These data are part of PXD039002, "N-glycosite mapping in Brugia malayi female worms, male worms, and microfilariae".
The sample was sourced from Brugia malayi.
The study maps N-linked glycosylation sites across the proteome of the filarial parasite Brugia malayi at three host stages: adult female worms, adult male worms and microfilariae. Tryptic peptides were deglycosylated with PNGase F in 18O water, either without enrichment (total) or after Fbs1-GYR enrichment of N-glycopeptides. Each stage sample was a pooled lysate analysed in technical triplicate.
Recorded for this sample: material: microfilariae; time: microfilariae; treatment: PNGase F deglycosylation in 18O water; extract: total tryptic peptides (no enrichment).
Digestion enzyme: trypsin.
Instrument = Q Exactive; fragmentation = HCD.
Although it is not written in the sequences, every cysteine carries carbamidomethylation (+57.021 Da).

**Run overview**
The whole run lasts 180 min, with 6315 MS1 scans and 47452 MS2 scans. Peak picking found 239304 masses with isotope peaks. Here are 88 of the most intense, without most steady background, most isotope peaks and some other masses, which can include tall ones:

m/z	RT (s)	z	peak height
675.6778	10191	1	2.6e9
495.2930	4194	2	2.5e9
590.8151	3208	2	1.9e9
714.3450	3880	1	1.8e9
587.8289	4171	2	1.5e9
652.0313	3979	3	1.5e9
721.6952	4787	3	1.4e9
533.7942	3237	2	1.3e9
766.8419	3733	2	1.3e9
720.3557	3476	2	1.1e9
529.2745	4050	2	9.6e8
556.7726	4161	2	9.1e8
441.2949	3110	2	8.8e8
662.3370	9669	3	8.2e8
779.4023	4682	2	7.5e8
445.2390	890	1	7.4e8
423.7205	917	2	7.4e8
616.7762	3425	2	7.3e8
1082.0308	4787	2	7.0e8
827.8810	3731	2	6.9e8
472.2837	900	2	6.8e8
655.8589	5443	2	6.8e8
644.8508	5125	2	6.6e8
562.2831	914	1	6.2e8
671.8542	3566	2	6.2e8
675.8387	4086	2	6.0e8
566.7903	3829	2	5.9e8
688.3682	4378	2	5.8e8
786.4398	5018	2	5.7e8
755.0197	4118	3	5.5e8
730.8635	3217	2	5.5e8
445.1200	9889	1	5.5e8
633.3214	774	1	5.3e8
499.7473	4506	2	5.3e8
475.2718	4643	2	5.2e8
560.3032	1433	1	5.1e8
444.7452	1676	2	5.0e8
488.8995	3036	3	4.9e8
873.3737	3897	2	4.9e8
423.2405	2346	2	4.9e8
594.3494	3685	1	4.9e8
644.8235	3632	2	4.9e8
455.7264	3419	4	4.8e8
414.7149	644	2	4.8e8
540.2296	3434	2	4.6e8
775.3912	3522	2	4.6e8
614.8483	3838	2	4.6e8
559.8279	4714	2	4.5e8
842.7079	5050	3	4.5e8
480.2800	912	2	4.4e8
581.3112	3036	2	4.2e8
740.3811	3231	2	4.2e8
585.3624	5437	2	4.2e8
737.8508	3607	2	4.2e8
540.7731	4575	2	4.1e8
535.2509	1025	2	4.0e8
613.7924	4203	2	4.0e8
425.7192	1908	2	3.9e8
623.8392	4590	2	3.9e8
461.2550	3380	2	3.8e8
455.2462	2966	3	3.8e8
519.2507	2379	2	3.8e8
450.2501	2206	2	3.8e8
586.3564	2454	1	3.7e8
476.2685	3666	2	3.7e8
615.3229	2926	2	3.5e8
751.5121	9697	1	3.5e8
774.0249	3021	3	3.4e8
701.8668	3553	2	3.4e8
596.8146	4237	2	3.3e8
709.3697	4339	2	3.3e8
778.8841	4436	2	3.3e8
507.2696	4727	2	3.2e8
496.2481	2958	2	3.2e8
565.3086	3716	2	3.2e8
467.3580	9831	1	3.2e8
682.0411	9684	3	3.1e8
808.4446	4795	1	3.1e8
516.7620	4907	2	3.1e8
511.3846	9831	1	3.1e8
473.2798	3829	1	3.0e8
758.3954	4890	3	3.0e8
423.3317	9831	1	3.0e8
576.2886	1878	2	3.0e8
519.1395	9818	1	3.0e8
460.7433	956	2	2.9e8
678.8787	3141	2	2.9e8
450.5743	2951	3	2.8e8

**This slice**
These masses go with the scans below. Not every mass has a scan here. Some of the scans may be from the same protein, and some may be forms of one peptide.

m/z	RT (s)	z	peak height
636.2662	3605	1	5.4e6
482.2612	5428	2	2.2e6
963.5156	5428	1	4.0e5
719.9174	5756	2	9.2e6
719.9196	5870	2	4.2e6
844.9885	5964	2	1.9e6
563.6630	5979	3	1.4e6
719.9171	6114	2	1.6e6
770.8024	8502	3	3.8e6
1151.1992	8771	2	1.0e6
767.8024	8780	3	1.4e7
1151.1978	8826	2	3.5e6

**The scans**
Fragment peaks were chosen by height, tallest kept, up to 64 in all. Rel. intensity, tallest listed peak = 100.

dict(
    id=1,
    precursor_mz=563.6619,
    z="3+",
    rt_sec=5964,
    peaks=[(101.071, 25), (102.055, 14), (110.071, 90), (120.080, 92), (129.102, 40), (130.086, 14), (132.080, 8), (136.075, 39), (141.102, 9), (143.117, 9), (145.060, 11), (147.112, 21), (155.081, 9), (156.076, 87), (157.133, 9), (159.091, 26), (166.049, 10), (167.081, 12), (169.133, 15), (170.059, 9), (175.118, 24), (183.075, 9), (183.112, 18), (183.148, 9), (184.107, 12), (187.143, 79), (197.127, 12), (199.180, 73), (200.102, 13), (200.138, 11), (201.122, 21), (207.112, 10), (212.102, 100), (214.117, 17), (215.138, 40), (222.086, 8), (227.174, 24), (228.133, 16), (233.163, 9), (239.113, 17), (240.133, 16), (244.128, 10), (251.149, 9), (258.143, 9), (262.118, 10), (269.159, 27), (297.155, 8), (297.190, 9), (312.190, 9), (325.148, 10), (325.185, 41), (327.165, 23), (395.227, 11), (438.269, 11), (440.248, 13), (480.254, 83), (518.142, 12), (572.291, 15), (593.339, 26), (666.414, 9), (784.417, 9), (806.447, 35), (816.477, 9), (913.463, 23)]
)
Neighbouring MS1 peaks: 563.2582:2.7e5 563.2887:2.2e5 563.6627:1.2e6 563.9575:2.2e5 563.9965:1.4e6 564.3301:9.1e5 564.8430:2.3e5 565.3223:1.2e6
What it could be:
1. LLSGVTIAQGGVLPNIH, fairly high, 90%
Source protein: a variant or close relative of Histone H2A (Bm9762, A0A4E9FLE5)
Annotated peaks: 156.08 is y1, 269.16 is y2, 480.25 is y4, 593.34 is y5, 806.45 is y8, 227.17 is b2, 251.15 is y2-H2O, 666.41 is b7-H2O, 199.18 is a2, 214.12 is internal GGV, 240.13 is internal LSG-H2O, 244.13 is internal SGV, 258.14 is internal LSG, 325.19 is internal LPN, 438.27 is internal LPNI, 101.07 is Q immonium, 110.07 is H immonium

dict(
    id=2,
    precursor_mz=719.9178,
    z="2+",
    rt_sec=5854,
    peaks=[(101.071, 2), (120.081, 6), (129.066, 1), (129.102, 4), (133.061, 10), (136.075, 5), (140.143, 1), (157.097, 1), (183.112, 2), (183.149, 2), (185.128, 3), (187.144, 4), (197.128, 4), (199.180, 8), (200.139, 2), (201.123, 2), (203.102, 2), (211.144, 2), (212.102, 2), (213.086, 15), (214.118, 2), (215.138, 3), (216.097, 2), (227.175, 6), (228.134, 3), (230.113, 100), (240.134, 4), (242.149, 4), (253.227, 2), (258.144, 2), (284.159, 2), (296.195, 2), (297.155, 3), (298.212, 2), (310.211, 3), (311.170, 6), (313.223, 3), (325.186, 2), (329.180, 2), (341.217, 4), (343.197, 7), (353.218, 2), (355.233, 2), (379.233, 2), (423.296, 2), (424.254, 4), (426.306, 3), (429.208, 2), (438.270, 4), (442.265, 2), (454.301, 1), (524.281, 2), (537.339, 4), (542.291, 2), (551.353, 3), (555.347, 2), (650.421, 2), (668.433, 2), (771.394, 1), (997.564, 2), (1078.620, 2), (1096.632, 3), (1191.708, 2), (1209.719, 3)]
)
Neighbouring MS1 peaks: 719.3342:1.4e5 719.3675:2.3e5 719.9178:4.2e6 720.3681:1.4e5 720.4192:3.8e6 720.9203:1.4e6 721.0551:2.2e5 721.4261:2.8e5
What it could be: no peptide assigned

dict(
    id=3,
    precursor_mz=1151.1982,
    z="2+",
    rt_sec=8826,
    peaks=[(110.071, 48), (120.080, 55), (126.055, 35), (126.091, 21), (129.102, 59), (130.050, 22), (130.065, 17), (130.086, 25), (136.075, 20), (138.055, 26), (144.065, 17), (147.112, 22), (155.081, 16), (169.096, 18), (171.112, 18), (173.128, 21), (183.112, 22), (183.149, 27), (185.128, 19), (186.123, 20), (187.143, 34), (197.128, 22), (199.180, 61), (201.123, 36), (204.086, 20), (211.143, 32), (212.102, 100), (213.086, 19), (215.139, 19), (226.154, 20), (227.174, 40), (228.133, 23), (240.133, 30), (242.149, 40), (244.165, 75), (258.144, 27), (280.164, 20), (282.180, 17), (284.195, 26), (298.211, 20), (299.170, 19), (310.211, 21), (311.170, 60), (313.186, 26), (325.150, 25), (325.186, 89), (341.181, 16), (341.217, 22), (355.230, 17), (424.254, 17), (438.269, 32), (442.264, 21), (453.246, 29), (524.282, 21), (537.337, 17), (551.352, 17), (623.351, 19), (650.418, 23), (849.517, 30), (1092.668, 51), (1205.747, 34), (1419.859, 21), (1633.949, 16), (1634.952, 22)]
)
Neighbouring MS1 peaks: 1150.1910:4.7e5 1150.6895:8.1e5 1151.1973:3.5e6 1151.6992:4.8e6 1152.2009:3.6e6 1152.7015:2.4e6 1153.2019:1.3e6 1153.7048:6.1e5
What it could be:
1. LLAGVTISQGGVLPNIQAVLLPK, fairly high, 90%
Source protein: a variant or close relative of Histone H2A (Bm9762, A0A4E9FLE5)
Annotated peaks: 147.11 is y1, 244.17 is y2, 1092.67 is y10, 1205.75 is y11, 1633.95 is y16, 227.17 is b2, 298.21 is b3, 355.23 is b4, 129.10 is y1-H2O, 130.09 is y1-NH3, 226.15 is y2-H2O, 537.34 is b6-H2O, 650.42 is b7-H2O, 199.18 is a2, 228.13 is internal AGV, 240.13 is internal GVT-H2O, 242.15 is internal LAG, 258.14 is internal GVT, 284.20 is internal AVL, 299.17 is internal QAV, 310.21 is internal VLP, 313.19 is internal IQA, 325.19 is internal LPN, 341.22 is internal LAGV, 424.25 is internal VLPN, 438.27 is internal LPNI, 453.25 is internal PNIQ, 524.28 is internal PNIQA, 623.35 is internal PNIQAV, 1634.95 is y16 isotope

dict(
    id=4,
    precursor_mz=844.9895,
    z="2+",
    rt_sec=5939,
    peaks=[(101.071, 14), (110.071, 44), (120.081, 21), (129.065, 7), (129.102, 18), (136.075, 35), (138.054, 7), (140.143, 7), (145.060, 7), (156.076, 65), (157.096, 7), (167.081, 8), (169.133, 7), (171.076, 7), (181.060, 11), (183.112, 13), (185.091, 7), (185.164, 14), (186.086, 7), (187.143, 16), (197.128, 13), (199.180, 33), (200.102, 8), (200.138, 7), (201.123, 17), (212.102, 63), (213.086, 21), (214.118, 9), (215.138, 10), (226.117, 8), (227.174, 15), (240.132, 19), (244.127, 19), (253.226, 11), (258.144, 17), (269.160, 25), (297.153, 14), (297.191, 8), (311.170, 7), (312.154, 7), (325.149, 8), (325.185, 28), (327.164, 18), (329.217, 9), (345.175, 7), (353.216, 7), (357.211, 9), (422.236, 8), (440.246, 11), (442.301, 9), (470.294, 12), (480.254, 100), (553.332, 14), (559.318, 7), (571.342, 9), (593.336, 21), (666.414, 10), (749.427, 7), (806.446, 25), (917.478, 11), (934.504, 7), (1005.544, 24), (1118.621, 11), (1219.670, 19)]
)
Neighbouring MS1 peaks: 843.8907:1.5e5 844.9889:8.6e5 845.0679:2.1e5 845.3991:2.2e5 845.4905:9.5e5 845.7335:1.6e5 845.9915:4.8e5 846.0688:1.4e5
The same neutral mass as scan 1, at another charge and at about the same time. Recurring here: scan 1's b2, y1, y2, y4, y5 and y8.
What it could be:
1. LLSGVTIAQGGVLPNIH, high, 99%
Source protein: a variant or close relative of Histone H2A (Bm9762, A0A4E9FLE5)
Annotated peaks: 156.08 is y1, 269.16 is y2, 480.25 is y4, 593.34 is y5, 749.43 is y7, 806.45 is y8, 934.50 is y9, 1005.54 is y10, 1118.62 is y11, 1219.67 is y12, 227.17 is b2, 470.29 is b5, 571.34 is b6, 917.48 is y9-NH3, 353.22 is b4-H2O, 553.33 is b6-H2O, 666.41 is b7-H2O, 199.18 is a2, 442.30 is a5, 129.10 is internal GV-CO, 145.06 is internal SG, 157.10 is internal GV, 183.11 is internal LS-H2O, 186.09 is internal QG, 187.14 is internal TI-CO, 197.13 is internal TI-H2O, 200.10 is internal AQ, 201.12 is internal LS, 212.10 is internal PN, 214.12 is internal GGV, 215.14 is internal TI, 226.12 is internal SGV-H2O, 240.13 is internal LSG-H2O, 244.13 is internal SGV, 258.14 is internal LSG, 325.19 is internal LPN, 345.18 is internal SGVT, 357.21 is internal LSGV, 101.07 is Q immonium, 110.07 is H immonium

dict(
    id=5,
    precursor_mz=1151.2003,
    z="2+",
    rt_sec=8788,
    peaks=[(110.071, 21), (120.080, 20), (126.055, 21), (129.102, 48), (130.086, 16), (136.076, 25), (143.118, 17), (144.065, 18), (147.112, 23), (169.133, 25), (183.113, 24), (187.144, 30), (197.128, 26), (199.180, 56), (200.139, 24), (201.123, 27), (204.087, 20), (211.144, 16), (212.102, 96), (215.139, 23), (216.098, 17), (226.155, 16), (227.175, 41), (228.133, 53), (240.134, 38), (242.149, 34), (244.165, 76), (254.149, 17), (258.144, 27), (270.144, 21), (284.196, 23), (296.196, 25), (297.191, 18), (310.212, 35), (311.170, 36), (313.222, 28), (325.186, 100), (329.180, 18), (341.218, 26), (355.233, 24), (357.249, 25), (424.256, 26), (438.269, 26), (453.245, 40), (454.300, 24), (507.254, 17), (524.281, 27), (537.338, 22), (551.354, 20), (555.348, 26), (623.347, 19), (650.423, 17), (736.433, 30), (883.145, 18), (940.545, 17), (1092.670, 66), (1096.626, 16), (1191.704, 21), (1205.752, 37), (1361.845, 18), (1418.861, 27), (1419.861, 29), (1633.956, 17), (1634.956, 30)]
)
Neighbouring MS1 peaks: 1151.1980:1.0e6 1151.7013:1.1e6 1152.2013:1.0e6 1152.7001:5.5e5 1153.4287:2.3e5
Same precursor as scan 3. Shared peaks include that scan's b2, b4, y1, y2, y10, y11 and y16.
What it could be:
1. LLAGVTISQGGVLPNIQAVLLPK, high, 99%
Source protein: a variant or close relative of Histone H2A (Bm9762, A0A4E9FLE5)
Annotated peaks: 147.11 is y1, 244.17 is y2, 357.25 is y3, 1092.67 is y10, 1205.75 is y11, 1361.85 is y13, 1418.86 is y14, 1633.96 is y16, 227.18 is b2, 355.23 is b4, 454.30 is b5, 555.35 is b6, 940.55 is b10, 1096.63 is b12, 129.10 is y1-H2O, 130.09 is y1-NH3, 226.16 is y2-H2O, 537.34 is b6-H2O, 650.42 is b7-H2O, 1191.70 is b13-H2O, 199.18 is a2, 228.13 is internal AGV, 240.13 is internal GVT-H2O, 242.15 is internal LAG, 258.14 is internal GVT, 284.20 is internal AVL, 310.21 is internal VLP, 311.17 is internal ISQ-H2O, 325.19 is internal LPN, 329.18 is internal ISQ, 341.22 is internal LAGV, 424.26 is internal VLPN, 438.27 is internal LPNI, 453.25 is internal PNIQ, 524.28 is internal PNIQA, 623.35 is internal PNIQAV, 1419.86 is y14 isotope, 1634.96 is y16 isotope

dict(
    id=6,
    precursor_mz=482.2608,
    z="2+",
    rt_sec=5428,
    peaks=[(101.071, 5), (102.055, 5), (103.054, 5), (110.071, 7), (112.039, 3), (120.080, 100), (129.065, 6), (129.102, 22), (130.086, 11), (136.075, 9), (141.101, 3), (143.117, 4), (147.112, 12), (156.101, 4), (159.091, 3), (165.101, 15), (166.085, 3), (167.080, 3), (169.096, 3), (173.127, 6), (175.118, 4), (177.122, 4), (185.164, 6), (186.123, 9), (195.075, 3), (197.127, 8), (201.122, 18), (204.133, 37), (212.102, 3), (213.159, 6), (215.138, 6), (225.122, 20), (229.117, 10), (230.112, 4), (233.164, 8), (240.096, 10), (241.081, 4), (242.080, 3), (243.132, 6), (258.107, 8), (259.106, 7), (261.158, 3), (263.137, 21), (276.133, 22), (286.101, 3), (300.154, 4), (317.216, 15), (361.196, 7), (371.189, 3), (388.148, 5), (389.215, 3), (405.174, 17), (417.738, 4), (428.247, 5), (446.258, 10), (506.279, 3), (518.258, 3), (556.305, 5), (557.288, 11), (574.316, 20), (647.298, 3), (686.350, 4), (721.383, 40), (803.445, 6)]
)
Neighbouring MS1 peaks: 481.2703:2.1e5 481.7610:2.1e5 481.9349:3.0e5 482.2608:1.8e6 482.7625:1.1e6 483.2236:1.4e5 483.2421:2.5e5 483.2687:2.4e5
What it could be:
1. (+42.01)-SIFQEIGK, high, 99%
Source protein: Bm1781 (Bm1781, A0A0H5SCP1)
Annotated peaks: 147.11 is y1, 204.13 is y2, 317.22 is y3, 446.26 is y4, 574.32 is y5, 721.38 is y6, 361.20 is y6++, 417.74 is y7++, 243.13 is b2, 518.26 is b4, 647.30 is b5, 129.10 is y1-H2O, 130.09 is y1-NH3, 186.12 is y2-H2O, 428.25 is y4-H2O, 556.31 is y5-H2O, 557.29 is y5-NH3, 225.12 is b2-H2O, 102.06 is a1, 215.14 is a2, 230.11 is internal QE-CO, 233.16 is internal IF-CO, 240.10 is internal QE-H2O, 258.11 is internal QE, 261.16 is internal IF, 276.13 is internal FQ, 300.15 is internal EIG, 371.19 is internal QEI, 389.22 is internal IFQ, 405.17 is internal FQE, 101.07 is Q immonium, 120.08 is F immonium

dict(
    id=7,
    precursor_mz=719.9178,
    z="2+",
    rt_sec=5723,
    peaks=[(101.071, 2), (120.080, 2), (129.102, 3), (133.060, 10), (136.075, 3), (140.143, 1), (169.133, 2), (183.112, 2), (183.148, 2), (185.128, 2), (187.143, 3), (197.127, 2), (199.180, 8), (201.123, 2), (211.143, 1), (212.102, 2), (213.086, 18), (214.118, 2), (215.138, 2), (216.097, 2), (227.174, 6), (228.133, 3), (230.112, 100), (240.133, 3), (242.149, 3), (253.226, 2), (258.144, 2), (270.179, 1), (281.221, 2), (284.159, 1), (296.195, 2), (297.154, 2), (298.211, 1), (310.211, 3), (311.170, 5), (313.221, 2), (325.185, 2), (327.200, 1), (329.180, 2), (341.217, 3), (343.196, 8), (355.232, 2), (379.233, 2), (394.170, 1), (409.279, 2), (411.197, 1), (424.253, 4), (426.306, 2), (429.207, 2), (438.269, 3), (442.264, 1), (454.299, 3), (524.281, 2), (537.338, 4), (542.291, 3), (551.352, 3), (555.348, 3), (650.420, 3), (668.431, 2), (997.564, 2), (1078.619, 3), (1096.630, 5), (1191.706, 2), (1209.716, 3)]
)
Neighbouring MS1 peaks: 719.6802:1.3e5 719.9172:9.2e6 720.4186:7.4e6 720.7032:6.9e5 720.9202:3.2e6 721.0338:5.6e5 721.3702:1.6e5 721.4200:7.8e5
Compared with scan 3, the neutral mass is about 862.56 Da lighter. The peaks in common include scan 3's b2, b3 and b4. Shifted by that mass: that scan's y10 to 230.11 (y2 here), y11 to 343.20 (y3 here).
What it could be:
1. LLAGVTISQGGVLPN, high, 99%
Source protein: a variant or close relative of Histone H2A (Bm9762, A0A4E9FLE5)
Annotated peaks: 133.06 is y1, 230.11 is y2, 343.20 is y3, 442.26 is y4, 227.17 is b2, 298.21 is b3, 355.23 is b4, 454.30 is b5, 555.35 is b6, 668.43 is b7, 997.56 is b11, 1096.63 is b12, 1209.72 is b13, 212.10 is y2-H2O, 213.09 is y2-NH3, 325.19 is y3-H2O, 424.25 is y4-H2O, 537.34 is b6-H2O, 650.42 is b7-H2O, 1078.62 is b12-H2O, 1191.71 is b13-H2O, 199.18 is a2, 426.31 is a5, 183.11 is internal VT-H2O, 183.15 is internal LP-CO, 185.13 is internal LA, 187.14 is internal TI-CO, 197.13 is internal TI-H2O, 201.12 is internal VT, 211.14 is internal LP, 214.12 is internal GGV, 215.14 is internal TI, 216.10 is internal SQ, 228.13 is internal AGV, 240.13 is internal GVT-H2O, 242.15 is internal LAG, 258.14 is internal GVT, 270.18 is internal GVL, 310.21 is internal VLP, 311.17 is internal ISQ-H2O, 327.20 is internal GGVL, 329.18 is internal ISQ, 341.22 is internal LAGV, 101.07 is Q immonium

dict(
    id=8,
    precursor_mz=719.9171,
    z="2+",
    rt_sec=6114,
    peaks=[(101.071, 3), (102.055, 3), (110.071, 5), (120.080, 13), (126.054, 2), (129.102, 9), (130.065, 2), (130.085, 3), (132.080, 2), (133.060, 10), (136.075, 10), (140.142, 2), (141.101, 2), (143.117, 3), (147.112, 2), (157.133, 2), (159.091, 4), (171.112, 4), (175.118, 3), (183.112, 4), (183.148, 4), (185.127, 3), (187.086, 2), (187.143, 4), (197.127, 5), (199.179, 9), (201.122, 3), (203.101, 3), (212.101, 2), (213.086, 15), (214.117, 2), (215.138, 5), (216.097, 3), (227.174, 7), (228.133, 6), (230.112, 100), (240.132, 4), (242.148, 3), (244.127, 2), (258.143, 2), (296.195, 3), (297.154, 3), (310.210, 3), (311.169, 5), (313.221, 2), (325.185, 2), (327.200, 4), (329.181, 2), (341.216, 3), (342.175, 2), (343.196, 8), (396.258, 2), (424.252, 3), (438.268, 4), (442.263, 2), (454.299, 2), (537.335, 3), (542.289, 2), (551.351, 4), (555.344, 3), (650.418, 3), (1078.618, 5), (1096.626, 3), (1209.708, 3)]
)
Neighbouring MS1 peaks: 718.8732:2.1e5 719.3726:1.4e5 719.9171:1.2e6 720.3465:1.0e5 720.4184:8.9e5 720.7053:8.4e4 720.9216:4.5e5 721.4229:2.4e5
The same precursor as scan 7, but 7 min later. Shared peaks include scan 7's b5, b6, b12, b13, y1, y2, y3 and y4.
What it could be:
1. LLAGVTISQGGVLPN, high, 99%
Source protein: a variant or close relative of Histone H2A (Bm9762, A0A4E9FLE5)
Annotated peaks: 133.06 is y1, 230.11 is y2, 343.20 is y3, 442.26 is y4, 227.17 is b2, 454.30 is b5, 555.34 is b6, 1096.63 is b12, 1209.71 is b13, 212.10 is y2-H2O, 213.09 is y2-NH3, 325.19 is y3-H2O, 424.25 is y4-H2O, 537.34 is b6-H2O, 650.42 is b7-H2O, 1078.62 is b12-H2O, 199.18 is a2, 157.13 is internal LA-CO, 183.11 is internal VT-H2O, 185.13 is internal LA, 187.14 is internal TI-CO, 197.13 is internal TI-H2O, 201.12 is internal VT, 214.12 is internal GGV, 215.14 is internal TI, 216.10 is internal SQ, 228.13 is internal AGV, 240.13 is internal GVT-H2O, 242.15 is internal LAG, 258.14 is internal GVT, 310.21 is internal VLP, 311.17 is internal ISQ-H2O, 327.20 is internal GGVL, 329.18 is internal ISQ, 341.22 is internal LAGV, 342.18 is internal QGGV, 101.07 is Q immonium

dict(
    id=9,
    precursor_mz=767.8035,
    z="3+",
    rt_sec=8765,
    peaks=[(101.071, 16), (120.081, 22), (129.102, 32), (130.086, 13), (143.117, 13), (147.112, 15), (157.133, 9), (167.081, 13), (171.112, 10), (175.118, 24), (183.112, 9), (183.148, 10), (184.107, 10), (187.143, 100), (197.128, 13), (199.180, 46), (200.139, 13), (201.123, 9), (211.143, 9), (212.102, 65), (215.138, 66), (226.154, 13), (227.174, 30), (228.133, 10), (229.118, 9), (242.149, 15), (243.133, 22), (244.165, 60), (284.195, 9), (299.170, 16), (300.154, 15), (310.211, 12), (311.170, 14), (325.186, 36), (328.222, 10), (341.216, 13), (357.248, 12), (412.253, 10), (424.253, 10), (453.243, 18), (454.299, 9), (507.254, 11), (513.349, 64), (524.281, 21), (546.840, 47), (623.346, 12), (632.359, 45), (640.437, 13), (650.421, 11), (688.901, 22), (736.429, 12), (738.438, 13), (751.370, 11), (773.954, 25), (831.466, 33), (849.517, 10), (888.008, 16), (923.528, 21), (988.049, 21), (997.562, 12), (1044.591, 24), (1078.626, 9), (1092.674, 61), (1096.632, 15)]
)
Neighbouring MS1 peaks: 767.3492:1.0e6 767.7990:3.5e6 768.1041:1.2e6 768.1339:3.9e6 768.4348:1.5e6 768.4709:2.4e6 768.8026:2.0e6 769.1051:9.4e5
The same neutral mass as scan 5, in a different charge state and at about the same time. The peaks in common include scan 5's b2, b5, b12, y1, y2, y3 and y10.
What it could be:
1. LLAGVTISQGGVLPNIQAVLLPK, fairly high, 90%
Source protein: a variant or close relative of Histone H2A (Bm9762, A0A4E9FLE5)
Annotated peaks: 147.11 is y1, 244.17 is y2, 357.25 is y3, 640.44 is y6, 1092.67 is y10, 546.84 is y10++, 227.17 is b2, 454.30 is b5, 997.56 is b11, 1096.63 is b12, 129.10 is y1-H2O, 130.09 is y1-NH3, 226.15 is y2-H2O, 650.42 is b7-H2O, 1078.63 is b12-H2O, 199.18 is a2, 228.13 is internal AGV, 242.15 is internal LAG, 284.20 is internal AVL, 299.17 is internal QAV, 310.21 is internal VLP, 325.19 is internal LPN, 341.22 is internal LAGV, 412.25 is internal IQAV, 424.25 is internal VLPN, 453.24 is internal PNIQ, 524.28 is internal PNIQA, 623.35 is internal PNIQAV, 101.07 is Q immonium

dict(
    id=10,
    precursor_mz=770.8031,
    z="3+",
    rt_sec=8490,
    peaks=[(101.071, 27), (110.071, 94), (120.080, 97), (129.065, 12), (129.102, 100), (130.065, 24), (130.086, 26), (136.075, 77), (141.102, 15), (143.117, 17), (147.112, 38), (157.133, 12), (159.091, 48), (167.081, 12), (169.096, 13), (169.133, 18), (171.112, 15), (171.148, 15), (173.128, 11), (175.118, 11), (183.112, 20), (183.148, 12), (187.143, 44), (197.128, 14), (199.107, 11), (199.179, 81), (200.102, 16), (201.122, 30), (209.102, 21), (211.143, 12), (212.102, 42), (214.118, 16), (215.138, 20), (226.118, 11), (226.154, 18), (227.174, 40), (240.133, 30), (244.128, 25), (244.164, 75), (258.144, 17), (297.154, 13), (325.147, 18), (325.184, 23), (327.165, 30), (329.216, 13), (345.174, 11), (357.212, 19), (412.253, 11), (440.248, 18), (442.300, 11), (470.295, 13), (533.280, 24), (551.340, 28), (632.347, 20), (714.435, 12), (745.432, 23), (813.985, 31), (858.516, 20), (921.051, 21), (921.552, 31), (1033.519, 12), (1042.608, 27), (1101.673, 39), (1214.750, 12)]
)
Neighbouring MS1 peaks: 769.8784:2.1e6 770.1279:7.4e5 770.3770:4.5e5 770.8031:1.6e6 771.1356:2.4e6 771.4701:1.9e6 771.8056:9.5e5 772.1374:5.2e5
Compared with scan 4, this peptide measures about 621.42 Da heavier. Shared peaks include that scan's b2 and b5. Shifted by that mass: that scan's y4 to 1101.67 (y10 here), y5 to 1214.75 (y11 here).
What it could be:
1. LLSGVTIAQGGVLPNIHAVLLPK, fairly high, 90%
Source protein: a variant or close relative of Histone H2A (Bm9762, A0A4E9FLE5)
Annotated peaks: 147.11 is y1, 244.16 is y2, 1101.67 is y10, 551.34 is y10++, 1214.75 is y11, 714.44 is y14++, 813.99 is y16++, 921.05 is y18++, 1042.61 is y21++, 227.17 is b2, 470.30 is b5, 129.10 is y1-H2O, 130.09 is y1-NH3, 226.15 is y2-H2O, 199.18 is a2, 442.30 is a5, 214.12 is internal GGV, 226.12 is internal SGV-H2O, 240.13 is internal LSG-H2O, 244.13 is internal SGV, 258.14 is internal LSG, 325.18 is internal LPN, 345.17 is internal SGVT, 357.21 is internal LSGV, 533.28 is internal PNIHA, 632.35 is internal PNIHAV, 101.07 is Q immonium, 110.07 is H immonium, 921.55 is y18++ isotope

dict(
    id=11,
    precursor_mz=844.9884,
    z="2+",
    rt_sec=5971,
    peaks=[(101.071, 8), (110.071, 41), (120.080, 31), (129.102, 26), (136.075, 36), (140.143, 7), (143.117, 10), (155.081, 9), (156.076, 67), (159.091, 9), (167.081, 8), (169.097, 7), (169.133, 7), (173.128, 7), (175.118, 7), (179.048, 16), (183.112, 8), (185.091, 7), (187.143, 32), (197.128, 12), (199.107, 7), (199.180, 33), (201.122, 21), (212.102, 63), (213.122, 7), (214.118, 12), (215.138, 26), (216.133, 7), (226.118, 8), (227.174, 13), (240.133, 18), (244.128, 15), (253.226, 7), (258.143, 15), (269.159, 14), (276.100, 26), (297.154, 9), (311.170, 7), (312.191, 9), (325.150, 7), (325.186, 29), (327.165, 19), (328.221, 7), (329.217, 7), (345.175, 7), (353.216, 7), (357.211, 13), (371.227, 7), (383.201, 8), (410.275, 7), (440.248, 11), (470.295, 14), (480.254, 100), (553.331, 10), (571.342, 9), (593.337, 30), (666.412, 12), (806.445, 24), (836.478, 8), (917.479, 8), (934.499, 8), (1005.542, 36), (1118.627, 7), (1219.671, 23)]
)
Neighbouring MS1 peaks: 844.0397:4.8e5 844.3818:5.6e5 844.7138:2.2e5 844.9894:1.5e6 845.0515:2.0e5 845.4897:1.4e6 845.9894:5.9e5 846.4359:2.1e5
Same neutral mass as scan 1, in a different charge state and at about the same time. Shared peaks include scan 1's b2, y1, y2, y4, y5 and y8.
What it could be:
1. LLSGVTIAQGGVLPNIH, high, 99%
Source protein: a variant or close relative of Histone H2A (Bm9762, A0A4E9FLE5)
Annotated peaks: 156.08 is y1, 269.16 is y2, 383.20 is y3, 480.25 is y4, 593.34 is y5, 806.45 is y8, 934.50 is y9, 1005.54 is y10, 1118.63 is y11, 1219.67 is y12, 227.17 is b2, 371.23 is b4, 470.30 is b5, 571.34 is b6, 917.48 is y9-NH3, 353.22 is b4-H2O, 553.33 is b6-H2O, 666.41 is b7-H2O, 199.18 is a2, 836.48 is prec-NH3++, 173.13 is internal LS-CO, 183.11 is internal LS-H2O, 187.14 is internal TI-CO, 197.13 is internal TI-H2O, 201.12 is internal LS, 212.10 is internal PN, 214.12 is internal GGV, 215.14 is internal TI, 226.12 is internal SGV-H2O, 240.13 is internal LSG-H2O, 244.13 is internal SGV, 258.14 is internal LSG, 325.19 is internal LPN, 345.18 is internal SGVT, 357.21 is internal LSGV, 101.07 is Q immonium, 110.07 is H immonium

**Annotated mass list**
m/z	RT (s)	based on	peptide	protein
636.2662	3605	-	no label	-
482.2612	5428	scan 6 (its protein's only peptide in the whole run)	(+42.01)-SIFQEIGK	Bm1781 (A0A0H5SCP1) (rests on one peptide)
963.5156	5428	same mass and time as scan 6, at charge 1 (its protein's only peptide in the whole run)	(+42.01)-SIFQEIGK	Bm1781 (A0A0H5SCP1) (rests on one peptide)
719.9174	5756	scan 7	LLAGVTISQGGVLPN	a variant or close relative of Histone H2A (A0A4E9FLE5)
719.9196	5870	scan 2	no label	-
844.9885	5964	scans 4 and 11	LLSGVTIAQGGVLPNIH	a variant or close relative of Histone H2A (A0A4E9FLE5)
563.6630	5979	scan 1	LLSGVTIAQGGVLPNIH	a variant or close relative of Histone H2A (A0A4E9FLE5)
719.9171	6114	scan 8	LLAGVTISQGGVLPN	a variant or close relative of Histone H2A (A0A4E9FLE5)
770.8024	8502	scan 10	LLSGVTIAQGGVLPNIHAVLLPK	a variant or close relative of Histone H2A (A0A4E9FLE5)
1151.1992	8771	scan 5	LLAGVTISQGGVLPNIQAVLLPK	a variant or close relative of Histone H2A (A0A4E9FLE5)
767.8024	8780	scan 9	LLAGVTISQGGVLPNIQAVLLPK	a variant or close relative of Histone H2A (A0A4E9FLE5)
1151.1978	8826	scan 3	LLAGVTISQGGVLPNIQAVLLPK	a variant or close relative of Histone H2A (A0A4E9FLE5)

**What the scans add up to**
- Scans 1, 3, 4, 5, 7, 8, 9, 10 and 11: 4 peptides of Histone H2A (Bm9762, A0A4E9FLE5) or of its close relatives.